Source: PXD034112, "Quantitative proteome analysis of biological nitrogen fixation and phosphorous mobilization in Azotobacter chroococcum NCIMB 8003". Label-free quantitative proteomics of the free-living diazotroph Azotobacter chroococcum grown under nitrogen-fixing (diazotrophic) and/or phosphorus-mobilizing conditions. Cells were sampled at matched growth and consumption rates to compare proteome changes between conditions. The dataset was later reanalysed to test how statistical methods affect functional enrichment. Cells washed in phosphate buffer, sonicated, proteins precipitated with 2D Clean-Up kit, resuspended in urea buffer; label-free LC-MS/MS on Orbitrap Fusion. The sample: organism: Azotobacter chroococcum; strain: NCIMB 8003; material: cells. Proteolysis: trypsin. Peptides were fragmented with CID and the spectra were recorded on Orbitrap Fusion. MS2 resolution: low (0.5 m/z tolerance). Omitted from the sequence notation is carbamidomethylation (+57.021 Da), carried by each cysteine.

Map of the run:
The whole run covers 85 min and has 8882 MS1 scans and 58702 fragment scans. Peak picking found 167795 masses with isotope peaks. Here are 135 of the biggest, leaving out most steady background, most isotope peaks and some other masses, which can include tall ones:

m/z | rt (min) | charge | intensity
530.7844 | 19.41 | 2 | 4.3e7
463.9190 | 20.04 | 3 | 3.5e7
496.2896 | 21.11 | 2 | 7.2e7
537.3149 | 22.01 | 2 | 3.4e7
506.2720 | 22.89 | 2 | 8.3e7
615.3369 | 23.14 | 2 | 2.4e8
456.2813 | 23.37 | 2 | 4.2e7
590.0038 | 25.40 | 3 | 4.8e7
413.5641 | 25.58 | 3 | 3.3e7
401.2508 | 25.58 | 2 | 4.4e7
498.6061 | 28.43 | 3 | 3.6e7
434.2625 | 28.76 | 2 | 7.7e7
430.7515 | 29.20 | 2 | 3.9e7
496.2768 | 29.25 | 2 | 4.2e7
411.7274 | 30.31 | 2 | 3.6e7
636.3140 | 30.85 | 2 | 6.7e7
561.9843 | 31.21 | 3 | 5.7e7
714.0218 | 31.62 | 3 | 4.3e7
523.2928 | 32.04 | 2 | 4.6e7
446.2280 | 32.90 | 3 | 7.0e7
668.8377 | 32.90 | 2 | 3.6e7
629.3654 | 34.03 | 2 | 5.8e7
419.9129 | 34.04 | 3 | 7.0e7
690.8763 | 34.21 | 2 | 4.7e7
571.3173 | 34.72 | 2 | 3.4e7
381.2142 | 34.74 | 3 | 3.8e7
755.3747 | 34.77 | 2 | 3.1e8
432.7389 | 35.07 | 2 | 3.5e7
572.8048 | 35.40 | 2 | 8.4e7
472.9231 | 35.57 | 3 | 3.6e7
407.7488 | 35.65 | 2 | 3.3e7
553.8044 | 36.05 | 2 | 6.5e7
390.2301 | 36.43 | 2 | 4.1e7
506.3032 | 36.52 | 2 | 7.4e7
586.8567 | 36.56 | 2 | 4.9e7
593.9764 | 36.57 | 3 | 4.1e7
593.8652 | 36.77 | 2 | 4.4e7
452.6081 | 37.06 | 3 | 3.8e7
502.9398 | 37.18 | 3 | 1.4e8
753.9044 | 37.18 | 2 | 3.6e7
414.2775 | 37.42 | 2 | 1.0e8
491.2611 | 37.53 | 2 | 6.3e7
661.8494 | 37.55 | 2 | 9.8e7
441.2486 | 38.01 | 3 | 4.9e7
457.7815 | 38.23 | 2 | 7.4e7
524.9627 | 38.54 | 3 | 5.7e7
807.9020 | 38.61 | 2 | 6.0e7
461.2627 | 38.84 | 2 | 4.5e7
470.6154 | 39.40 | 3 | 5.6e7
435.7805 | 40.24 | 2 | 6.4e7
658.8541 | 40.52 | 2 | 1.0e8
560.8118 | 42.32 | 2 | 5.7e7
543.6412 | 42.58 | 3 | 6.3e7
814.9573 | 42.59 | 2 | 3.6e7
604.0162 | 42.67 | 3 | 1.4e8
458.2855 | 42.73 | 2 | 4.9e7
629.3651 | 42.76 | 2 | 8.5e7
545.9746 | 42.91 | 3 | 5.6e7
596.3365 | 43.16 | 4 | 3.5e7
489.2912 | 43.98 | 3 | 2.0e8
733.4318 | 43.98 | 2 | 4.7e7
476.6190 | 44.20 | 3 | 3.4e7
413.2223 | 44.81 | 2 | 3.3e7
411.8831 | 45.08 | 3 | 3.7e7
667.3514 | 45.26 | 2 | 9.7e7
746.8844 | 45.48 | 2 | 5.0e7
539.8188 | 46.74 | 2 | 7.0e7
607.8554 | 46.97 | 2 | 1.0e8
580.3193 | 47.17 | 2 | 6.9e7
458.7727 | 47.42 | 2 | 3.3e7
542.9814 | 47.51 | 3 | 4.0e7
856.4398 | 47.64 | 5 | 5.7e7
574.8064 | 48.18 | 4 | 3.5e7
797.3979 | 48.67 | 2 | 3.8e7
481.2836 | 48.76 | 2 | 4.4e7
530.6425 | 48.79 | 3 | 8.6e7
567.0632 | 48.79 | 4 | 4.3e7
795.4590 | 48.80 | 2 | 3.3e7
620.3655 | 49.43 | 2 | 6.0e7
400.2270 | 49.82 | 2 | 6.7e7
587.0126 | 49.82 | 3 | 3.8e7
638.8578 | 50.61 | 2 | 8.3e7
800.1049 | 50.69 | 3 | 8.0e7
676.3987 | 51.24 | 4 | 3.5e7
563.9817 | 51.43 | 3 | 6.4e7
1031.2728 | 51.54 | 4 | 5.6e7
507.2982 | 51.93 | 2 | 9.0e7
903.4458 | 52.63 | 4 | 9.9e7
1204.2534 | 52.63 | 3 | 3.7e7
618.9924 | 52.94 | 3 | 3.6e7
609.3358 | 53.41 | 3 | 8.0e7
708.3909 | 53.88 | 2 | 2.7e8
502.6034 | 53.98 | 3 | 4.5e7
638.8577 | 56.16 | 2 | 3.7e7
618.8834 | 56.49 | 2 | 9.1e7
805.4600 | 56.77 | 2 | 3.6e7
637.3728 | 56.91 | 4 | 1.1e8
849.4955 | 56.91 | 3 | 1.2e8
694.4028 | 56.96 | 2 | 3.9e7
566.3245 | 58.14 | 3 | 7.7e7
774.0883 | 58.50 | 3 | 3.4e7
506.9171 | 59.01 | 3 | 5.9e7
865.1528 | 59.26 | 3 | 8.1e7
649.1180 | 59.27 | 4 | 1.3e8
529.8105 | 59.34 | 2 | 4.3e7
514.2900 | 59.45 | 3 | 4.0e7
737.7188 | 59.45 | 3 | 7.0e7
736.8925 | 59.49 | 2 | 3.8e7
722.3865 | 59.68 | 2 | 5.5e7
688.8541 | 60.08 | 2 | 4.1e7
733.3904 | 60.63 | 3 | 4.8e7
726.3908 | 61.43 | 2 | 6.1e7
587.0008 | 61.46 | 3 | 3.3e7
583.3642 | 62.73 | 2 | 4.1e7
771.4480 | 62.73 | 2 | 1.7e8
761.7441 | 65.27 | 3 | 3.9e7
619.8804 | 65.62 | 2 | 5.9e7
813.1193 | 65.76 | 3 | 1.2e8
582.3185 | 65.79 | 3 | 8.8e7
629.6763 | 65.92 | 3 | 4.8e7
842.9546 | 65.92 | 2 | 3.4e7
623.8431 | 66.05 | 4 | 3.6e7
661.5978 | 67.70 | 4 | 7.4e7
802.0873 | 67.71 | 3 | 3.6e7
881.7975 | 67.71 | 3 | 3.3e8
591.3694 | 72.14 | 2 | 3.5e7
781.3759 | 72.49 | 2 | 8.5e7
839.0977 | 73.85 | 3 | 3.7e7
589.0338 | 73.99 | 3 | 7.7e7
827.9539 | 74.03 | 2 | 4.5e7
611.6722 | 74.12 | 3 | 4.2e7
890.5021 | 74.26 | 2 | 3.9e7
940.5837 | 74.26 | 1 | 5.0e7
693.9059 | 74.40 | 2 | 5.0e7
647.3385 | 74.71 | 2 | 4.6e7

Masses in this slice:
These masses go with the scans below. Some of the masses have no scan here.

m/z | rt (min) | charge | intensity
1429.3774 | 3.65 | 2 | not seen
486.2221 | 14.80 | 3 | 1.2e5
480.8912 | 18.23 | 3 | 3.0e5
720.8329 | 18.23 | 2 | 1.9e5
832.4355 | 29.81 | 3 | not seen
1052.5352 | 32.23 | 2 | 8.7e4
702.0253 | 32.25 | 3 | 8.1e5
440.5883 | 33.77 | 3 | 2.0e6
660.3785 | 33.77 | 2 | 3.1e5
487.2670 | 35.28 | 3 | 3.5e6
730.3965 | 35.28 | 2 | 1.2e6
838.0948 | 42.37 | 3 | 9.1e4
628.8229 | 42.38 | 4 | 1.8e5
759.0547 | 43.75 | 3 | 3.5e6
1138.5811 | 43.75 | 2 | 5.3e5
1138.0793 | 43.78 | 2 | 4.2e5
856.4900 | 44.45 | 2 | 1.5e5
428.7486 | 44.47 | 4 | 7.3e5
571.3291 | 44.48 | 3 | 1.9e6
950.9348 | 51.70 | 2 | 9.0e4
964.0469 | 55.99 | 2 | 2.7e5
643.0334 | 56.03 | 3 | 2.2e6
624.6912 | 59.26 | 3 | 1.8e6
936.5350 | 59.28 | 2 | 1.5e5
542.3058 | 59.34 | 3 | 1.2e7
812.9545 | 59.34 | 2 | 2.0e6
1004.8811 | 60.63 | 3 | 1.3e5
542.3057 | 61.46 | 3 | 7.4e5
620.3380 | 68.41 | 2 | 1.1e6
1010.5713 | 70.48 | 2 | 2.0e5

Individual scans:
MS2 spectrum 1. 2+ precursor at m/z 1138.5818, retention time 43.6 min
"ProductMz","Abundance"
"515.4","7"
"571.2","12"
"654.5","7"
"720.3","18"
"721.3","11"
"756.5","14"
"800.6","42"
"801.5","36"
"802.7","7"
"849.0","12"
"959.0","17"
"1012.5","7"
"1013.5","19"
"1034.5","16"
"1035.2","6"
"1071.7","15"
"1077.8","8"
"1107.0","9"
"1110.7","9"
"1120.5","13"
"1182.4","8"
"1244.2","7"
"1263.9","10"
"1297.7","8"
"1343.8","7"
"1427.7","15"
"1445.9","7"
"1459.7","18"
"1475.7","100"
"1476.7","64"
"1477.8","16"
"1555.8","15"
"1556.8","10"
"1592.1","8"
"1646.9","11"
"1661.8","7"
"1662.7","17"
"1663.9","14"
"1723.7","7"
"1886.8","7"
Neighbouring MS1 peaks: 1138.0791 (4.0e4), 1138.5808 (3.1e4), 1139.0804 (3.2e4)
Fragment ions: 720.3 is y_6+; 1034.5 is y_9+ +SVQ; 1263.9 is y_12+ +SAA; 1475.7 is y_14+ +PD; 1661.8 is y_16+ +AD; 515.4 is b_5+; 800.6 is b_8+ +VAD; 1012.5 is b_10+ +PD; 1427.7 is b_15+; 1555.8 is b_16+ +Q; 1723.7 is b_18+ +PA; 1886.8 is b_19+ +Y; 721.3 is y_6+ M+1; 1476.7 is y_14+ M+1; 1556.8 is b_16+ M+1
Call: KVESAVADPDSAASVQPAYVDR selected as M+1
Match probability: 0.90
Other possibilities: n/a

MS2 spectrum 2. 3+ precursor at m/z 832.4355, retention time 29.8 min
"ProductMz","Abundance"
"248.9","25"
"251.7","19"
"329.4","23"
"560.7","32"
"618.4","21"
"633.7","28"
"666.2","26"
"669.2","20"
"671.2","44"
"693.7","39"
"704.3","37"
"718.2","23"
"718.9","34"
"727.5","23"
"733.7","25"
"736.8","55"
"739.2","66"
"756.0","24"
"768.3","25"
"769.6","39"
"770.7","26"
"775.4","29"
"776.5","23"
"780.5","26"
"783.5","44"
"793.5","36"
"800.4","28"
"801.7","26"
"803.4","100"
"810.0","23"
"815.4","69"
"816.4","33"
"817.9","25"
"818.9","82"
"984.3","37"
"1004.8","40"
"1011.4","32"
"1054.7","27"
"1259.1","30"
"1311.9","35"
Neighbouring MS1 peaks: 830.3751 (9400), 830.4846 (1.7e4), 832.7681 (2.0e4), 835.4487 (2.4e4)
Fragment ions: none made
Call: unassigned

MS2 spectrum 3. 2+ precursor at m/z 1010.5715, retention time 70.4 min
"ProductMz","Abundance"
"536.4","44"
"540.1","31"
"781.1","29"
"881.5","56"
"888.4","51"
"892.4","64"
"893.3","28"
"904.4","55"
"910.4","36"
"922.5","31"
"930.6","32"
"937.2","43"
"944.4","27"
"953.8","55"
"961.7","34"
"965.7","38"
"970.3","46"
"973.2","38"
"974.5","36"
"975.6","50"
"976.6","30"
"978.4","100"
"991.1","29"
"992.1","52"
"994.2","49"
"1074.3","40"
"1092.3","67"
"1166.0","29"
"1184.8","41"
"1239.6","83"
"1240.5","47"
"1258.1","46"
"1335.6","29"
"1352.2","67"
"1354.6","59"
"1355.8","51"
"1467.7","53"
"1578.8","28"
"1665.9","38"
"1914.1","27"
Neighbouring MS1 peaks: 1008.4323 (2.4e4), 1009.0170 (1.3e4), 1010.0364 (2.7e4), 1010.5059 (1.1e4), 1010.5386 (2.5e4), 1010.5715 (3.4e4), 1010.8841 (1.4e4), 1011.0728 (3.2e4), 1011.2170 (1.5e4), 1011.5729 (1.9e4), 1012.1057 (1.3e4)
Fragment ions: 1239.6 is y_11+; 1354.6 is y_12+ +D; 1467.7 is y_13+ +I; 1665.9 is y_15+ +VV; 536.4 is b_5-NH3+; 1240.5 is y_11+ M+1; 1355.8 is y_12+ M+1
Call: QLLVVIDPTQEAQPALER
Match probability: 0.60
Other possibilities: n/a

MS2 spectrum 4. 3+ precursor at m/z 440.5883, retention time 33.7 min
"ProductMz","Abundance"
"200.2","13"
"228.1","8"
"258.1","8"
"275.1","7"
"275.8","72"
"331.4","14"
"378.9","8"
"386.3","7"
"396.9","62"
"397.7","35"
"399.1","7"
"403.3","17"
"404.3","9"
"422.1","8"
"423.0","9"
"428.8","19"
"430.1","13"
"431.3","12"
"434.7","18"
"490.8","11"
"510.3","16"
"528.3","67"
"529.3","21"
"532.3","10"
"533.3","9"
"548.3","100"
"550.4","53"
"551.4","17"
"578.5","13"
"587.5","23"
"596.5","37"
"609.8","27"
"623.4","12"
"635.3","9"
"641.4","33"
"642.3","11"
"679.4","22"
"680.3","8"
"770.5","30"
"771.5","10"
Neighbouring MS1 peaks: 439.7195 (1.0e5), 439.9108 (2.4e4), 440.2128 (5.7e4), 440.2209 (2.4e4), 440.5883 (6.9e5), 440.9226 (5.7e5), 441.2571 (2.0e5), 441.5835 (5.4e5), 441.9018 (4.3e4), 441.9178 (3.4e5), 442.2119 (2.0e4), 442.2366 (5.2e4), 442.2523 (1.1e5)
Fragment ions: 275.1 is y_2+ +QK; 403.3 is y_3+ +K; 550.4 is y_4+ +F; 275.8 is y_4++; 679.4 is y_5+ +E; 396.9 is y_6++ +L; 399.1 is b_3+ +ERL; 200.2 is b_3++; 528.3 is b_4+ +E; 641.4 is b_5+ +L; 770.5 is b_6+ +E; 587.5 is b_9++ +FKQ; 532.3 is y_4-H2O+; 331.4 is y_5-H2O++; 510.3 is b_4-H2O+; 623.4 is b_5-H2O+; 578.5 is b_9-H2O++; 258.1 is a_2+ or y_2-NH3+; 434.7 is precursor-H2O+++; 529.3 is b_4+ M+1; 551.4 is y_4+ M+1; 642.3 is b_5+ M+1; 680.3 is y_5+ M+1; 771.5 is b_6+ M+1
Call: ERLELEFKQK
Match probability: 0.99
Other possibilities: n/a

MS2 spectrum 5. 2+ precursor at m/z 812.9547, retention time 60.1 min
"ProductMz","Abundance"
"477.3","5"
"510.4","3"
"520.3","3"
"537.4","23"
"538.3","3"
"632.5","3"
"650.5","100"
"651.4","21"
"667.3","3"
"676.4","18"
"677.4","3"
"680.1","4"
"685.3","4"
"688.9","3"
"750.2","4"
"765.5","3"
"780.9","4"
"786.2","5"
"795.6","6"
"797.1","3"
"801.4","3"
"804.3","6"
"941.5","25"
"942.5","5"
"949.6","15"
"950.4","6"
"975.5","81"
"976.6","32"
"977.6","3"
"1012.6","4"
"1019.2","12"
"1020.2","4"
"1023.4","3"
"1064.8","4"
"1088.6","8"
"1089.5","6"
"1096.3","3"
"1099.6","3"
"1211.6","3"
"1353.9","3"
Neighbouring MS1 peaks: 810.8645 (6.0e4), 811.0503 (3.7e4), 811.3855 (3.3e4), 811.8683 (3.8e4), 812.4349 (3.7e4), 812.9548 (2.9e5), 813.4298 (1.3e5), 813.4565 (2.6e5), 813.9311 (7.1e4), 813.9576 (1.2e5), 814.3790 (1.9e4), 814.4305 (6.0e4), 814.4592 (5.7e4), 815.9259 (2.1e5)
Fragment ions: 537.4 is y_5+; 650.5 is y_6+ +I; 765.5 is y_7+ +D; 949.6 is y_9+ +LA; 1211.6 is y_11+ +FD; 676.4 is b_6+; 975.5 is b_9+ +LAD; 1088.6 is b_10+ +I; 1353.9 is b_13+ +PPA; 520.3 is y_5-NH3+; 632.5 is y_6-H2O+; 538.3 is y_5+ M+1; 651.4 is y_6+ M+1; 677.4 is b_6+ M+1; 950.4 is y_9+ M+1; 976.6 is b_9+ M+1; 1089.5 is b_10+ M+1
Call: SLGRFDLADIPPAPR
Match probability: 0.99
Other possibilities: n/a

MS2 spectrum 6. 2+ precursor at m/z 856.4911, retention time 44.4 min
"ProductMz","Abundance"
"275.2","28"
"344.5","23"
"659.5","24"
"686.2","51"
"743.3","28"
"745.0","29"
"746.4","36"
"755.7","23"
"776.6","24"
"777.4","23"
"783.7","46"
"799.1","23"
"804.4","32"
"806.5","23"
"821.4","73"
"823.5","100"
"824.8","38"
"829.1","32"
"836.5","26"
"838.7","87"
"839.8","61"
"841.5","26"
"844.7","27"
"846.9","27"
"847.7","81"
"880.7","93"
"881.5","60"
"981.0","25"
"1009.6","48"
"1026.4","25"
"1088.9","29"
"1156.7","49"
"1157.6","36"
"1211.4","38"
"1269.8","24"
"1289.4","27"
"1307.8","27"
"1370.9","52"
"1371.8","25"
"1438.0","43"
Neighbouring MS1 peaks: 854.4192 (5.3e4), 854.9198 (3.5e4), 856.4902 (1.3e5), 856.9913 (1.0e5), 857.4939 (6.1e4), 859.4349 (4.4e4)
Fragment ions: 275.2 is y_3+ +AGK; 823.5 is y_8+; 880.7 is y_9+ +G; 1009.6 is y_10+ +E; 1156.7 is y_11+ +F; 1269.8 is y_12+ +L; 1370.9 is y_13+ +T; 821.4 is y_16++ +NGV; 1026.4 is b_10+; 1211.4 is b_12+ +GK; 1438.0 is b_14+ +LL; 783.7 is b_16++ +AG; 806.5 is y_8-NH3+; 1307.8 is b_13-NH3+; 847.7 is precursor-H2O++; 1157.6 is y_11+ M+1; 1371.8 is y_13+ M+1
Call: ANGVTLFEGHGKLLAGK
Match probability: 0.99
Other possibilities: n/a

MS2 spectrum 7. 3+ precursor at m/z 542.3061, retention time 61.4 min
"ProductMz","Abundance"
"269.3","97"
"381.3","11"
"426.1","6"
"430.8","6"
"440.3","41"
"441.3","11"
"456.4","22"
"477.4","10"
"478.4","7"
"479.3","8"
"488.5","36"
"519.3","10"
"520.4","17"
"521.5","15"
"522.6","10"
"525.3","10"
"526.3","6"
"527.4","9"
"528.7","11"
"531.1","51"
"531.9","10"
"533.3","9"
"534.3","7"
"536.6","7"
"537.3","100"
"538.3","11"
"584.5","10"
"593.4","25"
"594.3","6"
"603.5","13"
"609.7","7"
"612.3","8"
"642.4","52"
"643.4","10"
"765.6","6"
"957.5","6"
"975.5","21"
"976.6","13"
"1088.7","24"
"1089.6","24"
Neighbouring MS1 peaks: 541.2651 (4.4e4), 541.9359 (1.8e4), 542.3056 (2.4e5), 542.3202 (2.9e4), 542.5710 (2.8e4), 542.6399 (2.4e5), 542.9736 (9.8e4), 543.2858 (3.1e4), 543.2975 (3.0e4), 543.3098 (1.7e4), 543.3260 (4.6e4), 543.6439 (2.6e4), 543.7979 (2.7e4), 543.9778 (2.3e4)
The same neutral mass as scan 5, in a different charge state. Shared peaks include scan 5's b_9+, b_10+, y_5+ and y_7+.
Fragment ions: 440.3 is y_4+; 537.3 is y_5+ +P; 269.3 is y_5++; 765.6 is y_7+ +DI; 430.8 is b_8++; 975.5 is b_9+ +D; 488.5 is b_9++; 1088.7 is b_10+ +I; 593.4 is b_11++ +P; 519.3 is y_5-H2O+; 520.4 is y_5-NH3+; 957.5 is b_9-H2O+; 479.3 is b_9-H2O++; 584.5 is b_11-H2O++; 441.3 is y_4+ M+1; 538.3 is y_5+ M+1; 976.6 is b_9+ M+1
Call: SLGRFDLADIPPAPR
Match probability: 0.90
Other possibilities: n/a

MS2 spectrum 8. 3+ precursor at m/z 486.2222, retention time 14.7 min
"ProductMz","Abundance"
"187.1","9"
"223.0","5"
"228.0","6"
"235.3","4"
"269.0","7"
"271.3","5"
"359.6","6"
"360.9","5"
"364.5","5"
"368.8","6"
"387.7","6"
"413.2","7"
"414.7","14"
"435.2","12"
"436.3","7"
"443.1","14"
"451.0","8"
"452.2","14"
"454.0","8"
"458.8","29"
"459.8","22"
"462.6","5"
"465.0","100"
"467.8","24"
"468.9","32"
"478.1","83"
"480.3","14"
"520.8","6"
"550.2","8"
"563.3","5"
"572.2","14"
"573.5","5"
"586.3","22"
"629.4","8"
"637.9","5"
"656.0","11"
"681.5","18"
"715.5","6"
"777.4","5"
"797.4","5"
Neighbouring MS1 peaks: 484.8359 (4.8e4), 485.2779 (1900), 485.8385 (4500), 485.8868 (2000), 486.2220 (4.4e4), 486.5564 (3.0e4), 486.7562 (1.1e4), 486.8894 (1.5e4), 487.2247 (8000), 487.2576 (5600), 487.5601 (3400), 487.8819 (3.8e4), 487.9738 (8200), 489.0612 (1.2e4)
Fragment ions: 435.2 is y_3+ +CKK; 550.2 is y_4+ +D; 681.5 is y_5+ +M; 414.7 is y_6++ +M[+15.9949]; 443.1 is y_7++ +G; 586.3 is y_10++ +TGQ; 572.2 is b_5+; 629.4 is b_6+ +G; 656.0 is b_11++; 480.3 is precursor-H2O+++
Call: ERTGQGM[+15.9949]MDCKK
Match probability: 0.70
Other possibilities: ERTGQGMM[+15.9949]DCKK (0.25)

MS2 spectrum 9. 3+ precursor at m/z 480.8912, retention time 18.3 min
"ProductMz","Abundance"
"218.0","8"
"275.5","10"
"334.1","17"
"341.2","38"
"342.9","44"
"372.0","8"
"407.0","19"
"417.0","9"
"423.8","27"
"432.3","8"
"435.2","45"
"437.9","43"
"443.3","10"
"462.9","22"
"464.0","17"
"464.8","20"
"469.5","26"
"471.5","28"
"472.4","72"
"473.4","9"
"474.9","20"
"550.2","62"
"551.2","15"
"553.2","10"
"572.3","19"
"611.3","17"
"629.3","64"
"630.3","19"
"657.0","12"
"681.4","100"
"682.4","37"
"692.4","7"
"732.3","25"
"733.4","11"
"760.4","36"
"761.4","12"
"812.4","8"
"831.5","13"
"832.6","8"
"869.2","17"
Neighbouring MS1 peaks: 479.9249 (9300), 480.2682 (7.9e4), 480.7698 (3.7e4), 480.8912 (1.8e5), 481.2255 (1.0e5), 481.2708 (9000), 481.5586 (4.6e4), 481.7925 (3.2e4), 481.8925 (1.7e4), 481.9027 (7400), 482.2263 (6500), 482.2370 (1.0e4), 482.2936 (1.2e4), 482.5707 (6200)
Fragment ions: 218.0 is y_3++ +CKK; 550.2 is y_4+ +D; 681.4 is y_5+ +M; 341.2 is y_5++; 812.4 is y_6+ +M; 407.0 is y_6++; 869.2 is y_7+ +G; 572.3 is b_5+; 629.3 is b_6+ +G; 760.4 is b_7+ +M; 611.3 is b_6-H2O+; 435.2 is y_3+ or y_7++; 474.9 is precursor-H2O+++; 551.2 is y_4+ M+1; 630.3 is b_6+ M+1; 682.4 is y_5+ M+1; 761.4 is b_7+ M+1
Call: ERTGQGMMDCKK
Match probability: 0.99
Other possibilities: n/a

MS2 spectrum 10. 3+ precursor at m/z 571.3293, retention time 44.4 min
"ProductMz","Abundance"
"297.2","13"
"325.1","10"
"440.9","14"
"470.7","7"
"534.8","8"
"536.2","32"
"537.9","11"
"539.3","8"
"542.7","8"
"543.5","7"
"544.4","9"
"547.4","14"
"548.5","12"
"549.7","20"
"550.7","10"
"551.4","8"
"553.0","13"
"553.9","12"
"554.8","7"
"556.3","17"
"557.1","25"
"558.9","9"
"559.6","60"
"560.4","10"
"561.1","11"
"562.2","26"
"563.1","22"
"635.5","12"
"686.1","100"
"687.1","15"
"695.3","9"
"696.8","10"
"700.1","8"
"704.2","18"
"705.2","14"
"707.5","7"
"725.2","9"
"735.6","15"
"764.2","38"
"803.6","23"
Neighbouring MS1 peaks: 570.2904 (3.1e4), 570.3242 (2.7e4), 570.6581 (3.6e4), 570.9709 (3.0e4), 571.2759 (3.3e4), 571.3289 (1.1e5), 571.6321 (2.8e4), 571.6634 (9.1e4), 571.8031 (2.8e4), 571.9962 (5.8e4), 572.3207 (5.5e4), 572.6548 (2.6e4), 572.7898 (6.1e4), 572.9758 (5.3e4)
Fragment ions: 440.9 is y_9++; 635.5 is y_12++ +LFE; 686.1 is y_13++ +T; 735.6 is y_14++ +V; 764.2 is y_15++ +G; 556.3 is b_6+; 542.7 is b_11++; 325.1 is b_4-NH3+; 539.3 is b_6-NH3+
Call: ANGVTLFEGHGKLLAGK
Match probability: 0.90
Other possibilities: n/a

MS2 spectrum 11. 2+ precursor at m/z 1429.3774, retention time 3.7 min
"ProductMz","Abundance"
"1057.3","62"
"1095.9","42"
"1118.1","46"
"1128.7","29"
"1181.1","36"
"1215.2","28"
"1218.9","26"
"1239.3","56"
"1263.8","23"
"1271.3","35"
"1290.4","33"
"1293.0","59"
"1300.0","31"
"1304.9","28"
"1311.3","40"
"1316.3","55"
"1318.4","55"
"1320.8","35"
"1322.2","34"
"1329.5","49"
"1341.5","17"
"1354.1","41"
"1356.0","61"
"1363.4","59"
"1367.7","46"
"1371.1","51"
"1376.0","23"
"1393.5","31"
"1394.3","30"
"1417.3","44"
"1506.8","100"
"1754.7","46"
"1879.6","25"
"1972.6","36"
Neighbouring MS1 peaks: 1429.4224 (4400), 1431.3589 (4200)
Fragment ions: none made
Call: not identified

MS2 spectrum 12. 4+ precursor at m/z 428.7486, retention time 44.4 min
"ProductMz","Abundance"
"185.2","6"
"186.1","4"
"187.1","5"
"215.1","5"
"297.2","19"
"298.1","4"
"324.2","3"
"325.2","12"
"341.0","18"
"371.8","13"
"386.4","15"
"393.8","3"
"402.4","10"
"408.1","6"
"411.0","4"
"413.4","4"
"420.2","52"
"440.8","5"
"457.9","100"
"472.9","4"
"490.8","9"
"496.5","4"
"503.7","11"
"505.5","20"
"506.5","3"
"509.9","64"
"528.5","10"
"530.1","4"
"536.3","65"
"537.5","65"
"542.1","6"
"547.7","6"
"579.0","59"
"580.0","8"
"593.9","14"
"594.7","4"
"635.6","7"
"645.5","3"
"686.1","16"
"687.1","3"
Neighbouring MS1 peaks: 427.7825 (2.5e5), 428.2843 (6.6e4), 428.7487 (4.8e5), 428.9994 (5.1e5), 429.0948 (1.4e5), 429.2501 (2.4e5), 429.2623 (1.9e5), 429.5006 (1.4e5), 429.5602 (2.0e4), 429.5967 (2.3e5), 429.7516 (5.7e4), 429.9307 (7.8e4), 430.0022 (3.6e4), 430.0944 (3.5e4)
Same neutral mass as scan 10, in a different charge state and at about the same time. Shared peaks include scan 10's y_9++, y_12++ and y_13++.
Fragment ions: 440.8 is y_9++; 505.5 is y_10++ +E; 579.0 is y_11++ +F; 386.4 is y_11+++; 635.6 is y_12++ +L; 686.1 is y_13++ +T; 457.9 is y_13+++; 490.8 is y_14+++ +V; 509.9 is y_15+++ +G; 187.1 is y_2-NH3+; 324.2 is b_4-H2O+; 325.2 is b_4-NH3+; 215.1 is a_3+; 503.7 is b_15+++ or y_15-H2O+++
Call: ANGVTLFEGHGKLLAGK
Match probability: 0.99
Other possibilities: n/a

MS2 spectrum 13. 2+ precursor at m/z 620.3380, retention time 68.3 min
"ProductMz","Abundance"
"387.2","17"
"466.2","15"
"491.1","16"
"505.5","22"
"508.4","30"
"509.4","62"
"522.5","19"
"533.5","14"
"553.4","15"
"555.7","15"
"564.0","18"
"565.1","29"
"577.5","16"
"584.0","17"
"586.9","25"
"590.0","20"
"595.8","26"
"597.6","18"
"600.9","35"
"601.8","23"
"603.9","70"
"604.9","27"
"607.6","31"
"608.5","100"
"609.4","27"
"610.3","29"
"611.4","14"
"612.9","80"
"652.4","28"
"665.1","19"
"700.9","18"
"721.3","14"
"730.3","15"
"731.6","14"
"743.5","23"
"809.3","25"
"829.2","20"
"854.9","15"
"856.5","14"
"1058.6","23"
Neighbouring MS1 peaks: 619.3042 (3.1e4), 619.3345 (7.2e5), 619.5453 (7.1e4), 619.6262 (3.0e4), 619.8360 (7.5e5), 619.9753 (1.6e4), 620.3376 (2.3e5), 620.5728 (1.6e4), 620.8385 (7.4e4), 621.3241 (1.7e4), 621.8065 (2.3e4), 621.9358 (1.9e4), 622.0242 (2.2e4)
Fragment ions: none made
Call: unassigned

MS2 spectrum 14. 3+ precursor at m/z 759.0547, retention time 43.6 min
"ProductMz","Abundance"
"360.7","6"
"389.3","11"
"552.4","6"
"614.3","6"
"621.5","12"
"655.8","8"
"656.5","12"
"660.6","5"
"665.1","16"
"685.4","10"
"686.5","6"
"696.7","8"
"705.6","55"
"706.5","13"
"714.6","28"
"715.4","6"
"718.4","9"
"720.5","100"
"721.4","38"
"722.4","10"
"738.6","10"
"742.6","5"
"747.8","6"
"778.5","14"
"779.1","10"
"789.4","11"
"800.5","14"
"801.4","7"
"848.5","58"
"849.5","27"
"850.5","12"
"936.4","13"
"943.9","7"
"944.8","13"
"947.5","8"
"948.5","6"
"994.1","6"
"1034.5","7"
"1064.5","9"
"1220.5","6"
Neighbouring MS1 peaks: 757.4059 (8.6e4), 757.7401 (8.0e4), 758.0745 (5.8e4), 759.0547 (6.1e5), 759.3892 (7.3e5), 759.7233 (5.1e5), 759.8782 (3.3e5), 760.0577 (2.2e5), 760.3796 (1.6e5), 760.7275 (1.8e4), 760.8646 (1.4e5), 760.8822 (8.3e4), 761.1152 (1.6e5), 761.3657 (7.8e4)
Fragment ions: 389.3 is y_3+ +VDR; 552.4 is y_4+ +Y; 720.5 is y_6+ +PA; 360.7 is y_6++; 848.5 is y_7+ +Q; 947.5 is y_8+ +V; 1034.5 is y_9+ +S; 738.6 is y_14++; 614.3 is b_6+; 685.4 is b_7+ +A; 800.5 is b_8+ +D; 621.5 is b_13++; 665.1 is b_14++ +S; 714.6 is b_15++ +V; 778.5 is b_16++ +Q; 943.9 is b_19++ +PAY; 655.8 is b_14-H2O++; 705.6 is b_15-H2O++; 686.5 is b_7+ M+1; 721.4 is y_6+ M+1; 801.4 is b_8+ M+1; 849.5 is y_7+ M+1; 948.5 is y_8+ M+1
Call: KVESAVADPDSAASVQPAYVDR
Match probability: 0.90
Other possibilities: n/a

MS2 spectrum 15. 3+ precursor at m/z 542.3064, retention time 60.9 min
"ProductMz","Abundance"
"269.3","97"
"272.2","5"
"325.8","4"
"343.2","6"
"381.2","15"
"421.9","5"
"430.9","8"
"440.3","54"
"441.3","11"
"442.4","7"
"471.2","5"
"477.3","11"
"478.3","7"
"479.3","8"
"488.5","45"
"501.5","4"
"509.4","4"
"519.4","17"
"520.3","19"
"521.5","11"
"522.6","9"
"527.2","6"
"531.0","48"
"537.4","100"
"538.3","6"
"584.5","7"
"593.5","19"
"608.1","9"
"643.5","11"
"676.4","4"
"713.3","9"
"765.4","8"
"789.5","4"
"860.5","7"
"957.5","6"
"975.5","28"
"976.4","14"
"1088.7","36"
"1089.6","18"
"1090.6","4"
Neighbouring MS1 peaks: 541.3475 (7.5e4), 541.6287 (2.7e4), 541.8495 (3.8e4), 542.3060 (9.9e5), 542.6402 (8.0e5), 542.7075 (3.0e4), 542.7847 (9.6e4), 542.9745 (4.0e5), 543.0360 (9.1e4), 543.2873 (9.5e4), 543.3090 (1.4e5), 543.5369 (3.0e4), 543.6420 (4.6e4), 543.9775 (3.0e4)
The same precursor as scan 7. The peaks in common include that scan's b_9+, b_9++, b_10+, b_11++, y_4+, y_5+, y_5++ and y_7+.
Fragment ions: 272.2 is y_2+ +PR; 343.2 is y_3+ +A; 440.3 is y_4+ +P; 537.4 is y_5+ +P; 269.3 is y_5++; 325.8 is y_6++ +I; 765.4 is y_7+ +D; 713.3 is y_13++; 676.4 is b_6+; 789.5 is b_7+ +L; 860.5 is b_8+ +A; 430.9 is b_8++; 975.5 is b_9+ +D; 488.5 is b_9++; 1088.7 is b_10+ +I; 593.5 is b_11++ +P; 519.4 is y_5-H2O+; 520.3 is y_5-NH3+; 421.9 is b_8-H2O++; 957.5 is b_9-H2O+; 479.3 is b_9-H2O++; 584.5 is b_11-H2O++; 441.3 is y_4+ M+1; 538.3 is y_5+ M+1; 976.4 is b_9+ M+1; 1089.6 is b_10+ M+1
Call: SLGRFDLADIPPAPR
Match probability: 0.99
Other possibilities: n/a

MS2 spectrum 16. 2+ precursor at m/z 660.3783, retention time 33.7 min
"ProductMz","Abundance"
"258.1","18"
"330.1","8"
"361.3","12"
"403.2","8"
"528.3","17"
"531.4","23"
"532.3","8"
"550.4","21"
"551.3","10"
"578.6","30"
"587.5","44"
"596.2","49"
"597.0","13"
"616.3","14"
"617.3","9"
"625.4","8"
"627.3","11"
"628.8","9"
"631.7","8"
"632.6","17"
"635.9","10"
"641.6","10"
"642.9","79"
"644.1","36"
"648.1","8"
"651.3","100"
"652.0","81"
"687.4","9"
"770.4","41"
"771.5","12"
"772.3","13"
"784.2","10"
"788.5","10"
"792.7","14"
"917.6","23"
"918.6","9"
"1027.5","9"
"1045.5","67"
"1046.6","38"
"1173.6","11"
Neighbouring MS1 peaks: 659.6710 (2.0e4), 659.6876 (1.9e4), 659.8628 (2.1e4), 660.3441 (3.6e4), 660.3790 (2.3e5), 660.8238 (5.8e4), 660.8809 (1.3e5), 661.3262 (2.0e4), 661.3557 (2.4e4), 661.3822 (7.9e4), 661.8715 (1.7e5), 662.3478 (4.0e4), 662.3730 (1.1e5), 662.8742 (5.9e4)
The same neutral mass as scan 4, in a different charge state and at about the same time. Recurring here: that scan's b_4+, b_5+, b_6+, b_9++, y_3+ and y_4+.
Fragment ions: 403.2 is y_3+ +KQK; 550.4 is y_4+ +F; 792.7 is y_6+ +LE; 596.2 is y_9++ +RLE; 528.3 is b_4+; 641.6 is b_5+ +L; 770.4 is b_6+ +E; 917.6 is b_7+ +F; 1045.5 is b_8+ +K; 1173.6 is b_9+ +Q; 587.5 is b_9++; 1027.5 is b_8-H2O+; 258.1 is a_2+ or y_2-NH3+; 651.3 is precursor-H2O++; 551.3 is y_4+ M+1; 771.5 is b_6+ M+1; 918.6 is b_7+ M+1; 1046.6 is b_8+ M+1
Call: ERLELEFKQK
Match probability: 0.99
Other possibilities: n/a

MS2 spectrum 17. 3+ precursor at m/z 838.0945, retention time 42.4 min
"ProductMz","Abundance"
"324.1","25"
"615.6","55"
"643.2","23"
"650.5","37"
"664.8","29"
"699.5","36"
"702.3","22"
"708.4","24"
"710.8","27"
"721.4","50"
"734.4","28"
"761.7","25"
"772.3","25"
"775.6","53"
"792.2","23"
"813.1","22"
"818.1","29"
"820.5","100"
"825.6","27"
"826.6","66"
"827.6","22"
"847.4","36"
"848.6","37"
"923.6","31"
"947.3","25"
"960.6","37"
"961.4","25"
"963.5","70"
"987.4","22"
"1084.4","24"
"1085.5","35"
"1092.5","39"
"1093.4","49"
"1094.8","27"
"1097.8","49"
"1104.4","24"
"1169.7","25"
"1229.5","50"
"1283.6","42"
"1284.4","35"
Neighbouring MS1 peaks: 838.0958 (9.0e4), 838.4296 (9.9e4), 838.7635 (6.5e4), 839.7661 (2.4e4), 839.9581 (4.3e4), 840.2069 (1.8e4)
Fragment ions: 650.5 is y_6+; 721.4 is y_7+ +A; 963.5 is y_9+ +QN; 1092.5 is y_10+ +E; 1229.5 is y_11+ +H; 615.6 is y_11++; 708.4 is y_13++ +AD; 734.4 is b_6+; 847.4 is b_7+ +I; 960.6 is b_8+ +L; 1283.6 is b_11+ +HAD; 710.8 is b_12++ +H; 775.6 is b_13++ +E; 1169.7 is b_21++; 702.3 is b_12-NH3++ or b_12-H2O++; 1097.8 is b_9+ or y_19++; 1284.4 is b_11+ M+1
Call: AMDRIFILHADHEQNASTSTVR
Match probability: 0.90
Other possibilities: n/a

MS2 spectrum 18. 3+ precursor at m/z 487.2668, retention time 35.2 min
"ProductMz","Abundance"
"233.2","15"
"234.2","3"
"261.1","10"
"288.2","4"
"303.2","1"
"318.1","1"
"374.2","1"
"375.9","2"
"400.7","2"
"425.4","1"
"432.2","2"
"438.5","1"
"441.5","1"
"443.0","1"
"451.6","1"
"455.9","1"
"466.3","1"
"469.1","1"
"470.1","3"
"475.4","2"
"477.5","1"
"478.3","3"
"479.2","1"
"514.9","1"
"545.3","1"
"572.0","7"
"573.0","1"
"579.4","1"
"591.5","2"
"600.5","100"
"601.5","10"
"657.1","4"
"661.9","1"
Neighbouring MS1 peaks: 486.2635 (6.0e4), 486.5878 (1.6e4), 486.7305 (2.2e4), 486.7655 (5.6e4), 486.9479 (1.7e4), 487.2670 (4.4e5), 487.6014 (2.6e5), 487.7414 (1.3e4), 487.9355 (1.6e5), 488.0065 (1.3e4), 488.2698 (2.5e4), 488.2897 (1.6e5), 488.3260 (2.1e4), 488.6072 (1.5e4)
Fragment ions: 432.2 is y_3+ +EQR; 572.0 is y_9++; 600.5 is y_10++ +G; 657.1 is y_11++ +L; 261.1 is b_2+ +FL; 233.2 is a_2+
Call: FLGPNRETIEQR
Match probability: 0.99
Other possibilities: n/a

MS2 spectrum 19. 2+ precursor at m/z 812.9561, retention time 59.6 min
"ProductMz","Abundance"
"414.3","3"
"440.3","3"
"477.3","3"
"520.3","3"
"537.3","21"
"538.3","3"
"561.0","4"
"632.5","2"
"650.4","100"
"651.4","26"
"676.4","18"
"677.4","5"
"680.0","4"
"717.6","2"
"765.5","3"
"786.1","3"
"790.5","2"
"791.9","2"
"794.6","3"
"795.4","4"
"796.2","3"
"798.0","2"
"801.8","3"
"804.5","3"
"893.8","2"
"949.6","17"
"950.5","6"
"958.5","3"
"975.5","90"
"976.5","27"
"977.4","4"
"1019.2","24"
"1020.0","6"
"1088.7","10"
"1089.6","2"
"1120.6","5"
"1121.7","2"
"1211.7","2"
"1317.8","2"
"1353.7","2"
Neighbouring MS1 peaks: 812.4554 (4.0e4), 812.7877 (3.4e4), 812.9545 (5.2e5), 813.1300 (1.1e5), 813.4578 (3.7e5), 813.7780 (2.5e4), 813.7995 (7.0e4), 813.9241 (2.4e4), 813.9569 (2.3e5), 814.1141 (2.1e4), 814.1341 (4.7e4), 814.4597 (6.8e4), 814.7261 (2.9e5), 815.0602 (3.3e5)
Same neutral mass as scan 15, in a different charge state. Shared peaks include that scan's b_6+, b_9+, b_10+, y_4+, y_5+ and y_7+.
Fragment ions: 440.3 is y_4+; 537.3 is y_5+ +P; 650.4 is y_6+ +I; 765.5 is y_7+ +D; 949.6 is y_9+ +LA; 1211.7 is y_11+ +FD; 414.3 is b_4+; 676.4 is b_6+ +FD; 975.5 is b_9+ +LAD; 1088.7 is b_10+ +I; 1353.7 is b_13+ +PPA; 520.3 is y_5-NH3+; 632.5 is y_6-H2O+; 958.5 is b_9-NH3+; 538.3 is y_5+ M+1; 651.4 is y_6+ M+1; 677.4 is b_6+ M+1; 950.5 is y_9+ M+1; 976.5 is b_9+ M+1; 1089.6 is b_10+ M+1
Call: SLGRFDLADIPPAPR
Match probability: 0.99
Other possibilities: n/a

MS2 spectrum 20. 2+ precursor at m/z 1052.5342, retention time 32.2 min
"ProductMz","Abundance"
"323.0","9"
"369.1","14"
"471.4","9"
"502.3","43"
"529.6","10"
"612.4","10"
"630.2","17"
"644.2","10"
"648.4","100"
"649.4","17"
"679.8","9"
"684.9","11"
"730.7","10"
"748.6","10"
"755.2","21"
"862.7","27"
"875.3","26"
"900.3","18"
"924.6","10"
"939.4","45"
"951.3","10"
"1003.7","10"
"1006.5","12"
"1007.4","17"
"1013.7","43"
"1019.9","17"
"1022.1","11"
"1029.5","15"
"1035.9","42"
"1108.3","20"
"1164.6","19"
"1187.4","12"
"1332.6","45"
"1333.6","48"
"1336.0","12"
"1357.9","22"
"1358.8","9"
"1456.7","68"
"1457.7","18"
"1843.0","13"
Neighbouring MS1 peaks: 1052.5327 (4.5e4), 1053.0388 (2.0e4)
Fragment ions: 648.4 is y_6+; 1164.6 is y_11+; 1332.6 is y_13+ +PA; 644.2 is b_6+; 1357.9 is b_13+; 1456.7 is b_14+ +V; 1843.0 is b_18+; 630.2 is y_6-H2O+; 900.3 is y_17-H2O++; 502.3 is a_5+; 649.4 is y_6+ M+1; 1358.8 is b_13+ M+1; 1457.7 is b_14+ M+1
Call: SSIQNNKPATSQTVPSMADK
Match probability: 0.90
Other possibilities: n/a

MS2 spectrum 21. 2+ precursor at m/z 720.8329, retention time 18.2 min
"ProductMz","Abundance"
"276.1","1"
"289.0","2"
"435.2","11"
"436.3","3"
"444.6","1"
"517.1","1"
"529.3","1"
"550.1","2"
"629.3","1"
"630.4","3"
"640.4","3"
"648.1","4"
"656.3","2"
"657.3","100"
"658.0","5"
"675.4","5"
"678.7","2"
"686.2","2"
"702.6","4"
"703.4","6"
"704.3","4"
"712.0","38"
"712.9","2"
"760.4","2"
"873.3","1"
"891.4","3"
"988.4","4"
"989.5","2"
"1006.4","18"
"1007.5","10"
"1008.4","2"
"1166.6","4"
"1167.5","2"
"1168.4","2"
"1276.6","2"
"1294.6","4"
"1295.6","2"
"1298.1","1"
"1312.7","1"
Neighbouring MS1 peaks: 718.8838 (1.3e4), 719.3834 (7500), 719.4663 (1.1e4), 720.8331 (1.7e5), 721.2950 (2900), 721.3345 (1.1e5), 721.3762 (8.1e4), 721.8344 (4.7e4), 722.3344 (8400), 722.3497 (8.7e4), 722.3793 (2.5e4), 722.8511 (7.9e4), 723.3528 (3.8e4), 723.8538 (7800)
Fragment ions: 435.2 is y_3+ +CKK; 656.3 is y_11++; 629.3 is b_6+; 891.4 is b_8+ +MM; 1006.4 is b_9+ +D; 1166.6 is b_10+ +C; 988.4 is b_9-H2O+; 1276.6 is b_11-H2O+; 712.0 is precursor-H2O++; 436.3 is y_3+ M+1; 1007.5 is b_9+ M+1; 1167.5 is b_10+ M+1
Call: ERTGQGMMDCKK
Match probability: 0.99
Other possibilities: n/a

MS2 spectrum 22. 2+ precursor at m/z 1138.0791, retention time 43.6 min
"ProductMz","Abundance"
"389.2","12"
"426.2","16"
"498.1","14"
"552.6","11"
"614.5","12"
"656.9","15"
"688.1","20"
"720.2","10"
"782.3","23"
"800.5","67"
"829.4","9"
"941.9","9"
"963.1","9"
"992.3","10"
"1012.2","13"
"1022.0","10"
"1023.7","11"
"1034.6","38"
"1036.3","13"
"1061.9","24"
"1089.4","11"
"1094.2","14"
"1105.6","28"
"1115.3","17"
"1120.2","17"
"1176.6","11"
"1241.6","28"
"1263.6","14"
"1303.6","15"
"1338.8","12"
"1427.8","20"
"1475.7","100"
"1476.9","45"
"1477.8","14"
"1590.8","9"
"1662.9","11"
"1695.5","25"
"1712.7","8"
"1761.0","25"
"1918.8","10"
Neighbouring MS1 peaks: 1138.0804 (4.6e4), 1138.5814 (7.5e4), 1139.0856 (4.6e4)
The same neutral mass as scan 14, at another charge and at about the same time. Recurring here: that scan's b_6+, b_8+, y_3+ and y_9+.
Fragment ions: 389.2 is y_3+ +VDR; 1034.6 is y_9+; 1105.6 is y_10+ +A; 1176.6 is y_11+ +A; 1263.6 is y_12+ +S; 1475.7 is y_14+ +PD; 1590.8 is y_15+ +D; 1761.0 is y_17+ +VA; 1918.8 is y_19+ +SA; 614.5 is b_6+; 800.5 is b_8+ +AD; 1241.6 is b_13+; 1427.8 is b_15+ +SV; 426.2 is b_4-H2O+
Call: KVESAVADPDSAASVQPAYVDR
Match probability: 0.99
Other possibilities: n/a

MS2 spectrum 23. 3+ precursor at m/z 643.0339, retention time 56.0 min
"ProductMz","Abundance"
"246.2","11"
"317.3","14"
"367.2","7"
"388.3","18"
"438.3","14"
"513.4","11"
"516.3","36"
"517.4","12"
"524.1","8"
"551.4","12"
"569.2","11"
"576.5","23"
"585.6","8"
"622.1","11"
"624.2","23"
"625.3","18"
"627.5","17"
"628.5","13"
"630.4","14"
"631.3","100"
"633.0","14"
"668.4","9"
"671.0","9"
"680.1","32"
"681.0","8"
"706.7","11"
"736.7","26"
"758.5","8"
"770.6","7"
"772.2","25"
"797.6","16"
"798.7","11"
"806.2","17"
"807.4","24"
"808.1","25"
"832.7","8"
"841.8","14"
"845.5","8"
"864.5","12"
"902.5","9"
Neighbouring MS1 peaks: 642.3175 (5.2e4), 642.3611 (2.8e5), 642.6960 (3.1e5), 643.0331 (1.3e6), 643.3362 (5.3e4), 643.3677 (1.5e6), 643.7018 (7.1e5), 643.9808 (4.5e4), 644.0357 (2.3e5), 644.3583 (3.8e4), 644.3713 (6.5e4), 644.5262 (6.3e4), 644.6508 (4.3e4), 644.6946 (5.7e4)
Fragment ions: 246.2 is y_2+ +AR; 317.3 is y_3+ +A; 388.3 is y_4+ +A; 516.3 is y_5+ +Q; 758.5 is y_7+ +IE; 845.5 is y_8+ +S; 902.5 is y_9+ +G; 630.4 is y_12++ +KQT; 680.1 is y_13++ +V; 736.7 is y_14++ +L; 772.2 is y_15++ +A; 807.4 is y_16++ +A; 569.2 is b_6+; 668.4 is b_7+ +V; 513.4 is b_10++ +KQT; 585.6 is b_12++ +GS; 706.7 is b_14++ +IE; 770.6 is b_15++ +Q; 806.2 is b_16++ +A; 841.8 is b_17++ +A; 367.2 is b_4-H2O+; 438.3 is b_5-H2O+; 551.4 is b_6-H2O+; 633.0 is b_13-H2O++; 832.7 is b_17-H2O++; 576.5 is b_12-H2O++ or y_17+++; 517.4 is y_5+ M+1
Call: EAIAALVKQTGSIEQAAAR
Match probability: 0.99
Other possibilities: n/a

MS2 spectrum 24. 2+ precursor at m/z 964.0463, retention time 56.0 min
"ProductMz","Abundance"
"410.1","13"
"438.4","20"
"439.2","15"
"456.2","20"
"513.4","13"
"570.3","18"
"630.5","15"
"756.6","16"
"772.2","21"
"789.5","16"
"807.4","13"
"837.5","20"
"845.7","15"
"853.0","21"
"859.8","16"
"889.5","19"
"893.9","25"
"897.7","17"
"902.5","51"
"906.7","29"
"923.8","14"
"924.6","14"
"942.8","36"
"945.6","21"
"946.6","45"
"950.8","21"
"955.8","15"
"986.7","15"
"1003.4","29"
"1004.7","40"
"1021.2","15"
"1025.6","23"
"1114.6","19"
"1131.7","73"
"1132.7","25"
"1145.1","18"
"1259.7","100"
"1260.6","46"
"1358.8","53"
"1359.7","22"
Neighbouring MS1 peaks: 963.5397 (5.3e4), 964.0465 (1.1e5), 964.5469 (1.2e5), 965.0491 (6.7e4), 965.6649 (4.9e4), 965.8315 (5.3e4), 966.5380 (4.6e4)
Same neutral mass as scan 23, in a different charge state and at about the same time. Shared peaks include that scan's b_10++, y_9+, y_12++, y_15++ and y_16++.
Fragment ions: 902.5 is y_9+; 1003.4 is y_10+ +T; 1131.7 is y_11+ +Q; 1259.7 is y_12+ +K; 630.5 is y_12++; 1358.8 is y_13+ +V; 772.2 is y_15++ +AL; 807.4 is y_16++ +A; 456.2 is b_5+; 924.6 is b_9+; 1025.6 is b_10+ +T; 513.4 is b_10++; 1114.6 is y_11-NH3+; 438.4 is b_5-H2O+; 1132.7 is y_11+ M+1; 1260.6 is y_12+ M+1; 1359.7 is y_13+ M+1
Call: EAIAALVKQTGSIEQAAAR
Match probability: 0.99
Other possibilities: n/a

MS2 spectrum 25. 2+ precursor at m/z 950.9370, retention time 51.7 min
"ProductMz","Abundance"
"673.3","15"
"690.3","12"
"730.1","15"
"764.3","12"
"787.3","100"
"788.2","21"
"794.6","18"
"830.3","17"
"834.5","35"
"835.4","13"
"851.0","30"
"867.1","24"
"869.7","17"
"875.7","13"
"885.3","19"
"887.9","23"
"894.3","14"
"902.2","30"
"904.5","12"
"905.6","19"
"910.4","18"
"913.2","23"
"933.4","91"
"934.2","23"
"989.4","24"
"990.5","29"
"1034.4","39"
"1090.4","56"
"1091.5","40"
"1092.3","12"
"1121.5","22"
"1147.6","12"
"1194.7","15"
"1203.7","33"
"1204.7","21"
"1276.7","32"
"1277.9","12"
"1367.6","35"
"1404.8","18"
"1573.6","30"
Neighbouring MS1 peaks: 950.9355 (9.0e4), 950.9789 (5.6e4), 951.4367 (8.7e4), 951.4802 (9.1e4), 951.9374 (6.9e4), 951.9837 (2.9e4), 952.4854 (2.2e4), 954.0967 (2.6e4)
Fragment ions: 673.3 is y_5+; 730.1 is y_6+ +G; 787.3 is y_7+ +G; 902.2 is y_8+ +D; 989.4 is y_9+ +S; 1090.4 is y_10+ +T; 1203.7 is y_11+ +L; 885.3 is y_8-NH3+; 894.3 is b_8-H2O+; 788.2 is y_7+ M+1; 1091.5 is y_10+ M+1; 1204.7 is y_11+ M+1
Call: GINSYYLTSDGGTM[+15.9949]SYR
Match probability: 0.90
Other possibilities: n/a

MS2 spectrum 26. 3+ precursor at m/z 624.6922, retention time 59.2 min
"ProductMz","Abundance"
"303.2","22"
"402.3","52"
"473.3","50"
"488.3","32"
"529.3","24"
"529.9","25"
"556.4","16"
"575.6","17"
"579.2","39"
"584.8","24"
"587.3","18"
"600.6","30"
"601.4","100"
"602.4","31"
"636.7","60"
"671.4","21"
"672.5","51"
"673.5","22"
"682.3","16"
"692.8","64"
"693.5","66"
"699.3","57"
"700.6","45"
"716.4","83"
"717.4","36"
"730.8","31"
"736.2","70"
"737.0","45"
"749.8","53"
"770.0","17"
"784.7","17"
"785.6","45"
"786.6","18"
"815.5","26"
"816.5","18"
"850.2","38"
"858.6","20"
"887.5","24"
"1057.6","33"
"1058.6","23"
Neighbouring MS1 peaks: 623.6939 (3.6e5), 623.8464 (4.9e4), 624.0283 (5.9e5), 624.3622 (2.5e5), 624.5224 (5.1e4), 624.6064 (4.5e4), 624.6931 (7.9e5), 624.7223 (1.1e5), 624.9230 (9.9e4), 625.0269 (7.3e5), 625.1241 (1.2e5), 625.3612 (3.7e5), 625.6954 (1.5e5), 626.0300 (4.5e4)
Fragment ions: 303.2 is y_2+ +QR; 402.3 is y_3+ +V; 473.3 is y_4+ +A; 716.4 is y_6+ +DQ; 815.5 is y_7+ +V; 600.6 is y_11++; 692.8 is y_13++ +LA; 749.8 is y_14++ +L; 858.6 is y_16++ +FA; 488.3 is b_5+; 672.5 is b_7+ +LA; 1057.6 is b_11+; 529.3 is b_11++; 579.2 is b_12++ +V; 700.6 is b_14++ +DQ; 736.2 is b_15++ +A; 785.6 is b_16++ +V; 601.4 is y_5+ or b_6+; 636.7 is y_12++ or b_13++; 673.5 is b_7+ M+1; 717.4 is y_6+ M+1; 1058.6 is b_11+ M+1
Call: VGFALLADKAAVDQAVQR
Match probability: 0.99
Other possibilities: n/a

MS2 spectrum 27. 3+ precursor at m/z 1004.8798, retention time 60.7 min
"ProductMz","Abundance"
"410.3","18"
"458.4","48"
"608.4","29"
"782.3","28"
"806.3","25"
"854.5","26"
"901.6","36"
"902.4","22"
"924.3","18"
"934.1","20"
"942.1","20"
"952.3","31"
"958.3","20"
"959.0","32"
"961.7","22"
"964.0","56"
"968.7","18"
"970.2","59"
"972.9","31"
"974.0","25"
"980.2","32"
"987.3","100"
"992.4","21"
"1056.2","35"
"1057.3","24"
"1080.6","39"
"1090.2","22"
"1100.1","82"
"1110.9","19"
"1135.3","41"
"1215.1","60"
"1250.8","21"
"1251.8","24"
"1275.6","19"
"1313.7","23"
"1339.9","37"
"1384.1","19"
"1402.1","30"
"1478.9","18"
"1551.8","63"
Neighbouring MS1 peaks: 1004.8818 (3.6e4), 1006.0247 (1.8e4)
Fragment ions: none made
Call: unidentified

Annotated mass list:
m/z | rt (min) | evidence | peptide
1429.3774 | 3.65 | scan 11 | not assigned
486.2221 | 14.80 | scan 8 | ERTGQGM[+15.9949]MDCKK (site uncertain)
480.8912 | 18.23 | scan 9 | ERTGQGMMDCKK
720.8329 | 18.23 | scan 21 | ERTGQGMMDCKK
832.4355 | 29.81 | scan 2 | not assigned
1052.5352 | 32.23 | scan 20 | SSIQNNKPATSQTVPSMADK
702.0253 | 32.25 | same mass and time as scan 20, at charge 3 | SSIQNNKPATSQTVPSMADK
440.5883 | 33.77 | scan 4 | ERLELEFKQK
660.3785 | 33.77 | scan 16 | ERLELEFKQK
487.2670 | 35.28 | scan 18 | FLGPNRETIEQR
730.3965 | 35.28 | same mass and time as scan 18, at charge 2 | FLGPNRETIEQR
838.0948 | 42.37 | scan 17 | AMDRIFILHADHEQNASTSTVR
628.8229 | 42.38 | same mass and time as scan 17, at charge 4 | AMDRIFILHADHEQNASTSTVR
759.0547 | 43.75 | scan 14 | KVESAVADPDSAASVQPAYVDR
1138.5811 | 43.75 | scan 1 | KVESAVADPDSAASVQPAYVDR selected as M+1
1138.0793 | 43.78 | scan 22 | KVESAVADPDSAASVQPAYVDR
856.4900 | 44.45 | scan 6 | ANGVTLFEGHGKLLAGK
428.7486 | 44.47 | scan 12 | ANGVTLFEGHGKLLAGK
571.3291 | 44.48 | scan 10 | ANGVTLFEGHGKLLAGK
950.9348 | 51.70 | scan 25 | GINSYYLTSDGGTM[+15.9949]SYR
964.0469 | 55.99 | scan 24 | EAIAALVKQTGSIEQAAAR
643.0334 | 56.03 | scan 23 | EAIAALVKQTGSIEQAAAR
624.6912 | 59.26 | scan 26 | VGFALLADKAAVDQAVQR
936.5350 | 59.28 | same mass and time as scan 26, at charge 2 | VGFALLADKAAVDQAVQR
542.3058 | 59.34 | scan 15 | SLGRFDLADIPPAPR
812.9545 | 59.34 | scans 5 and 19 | SLGRFDLADIPPAPR
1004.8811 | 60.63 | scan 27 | not assigned
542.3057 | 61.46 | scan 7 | SLGRFDLADIPPAPR
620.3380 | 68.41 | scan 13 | not assigned
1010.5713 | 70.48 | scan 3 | QLLVVIDPTQEAQPALER (uncertain)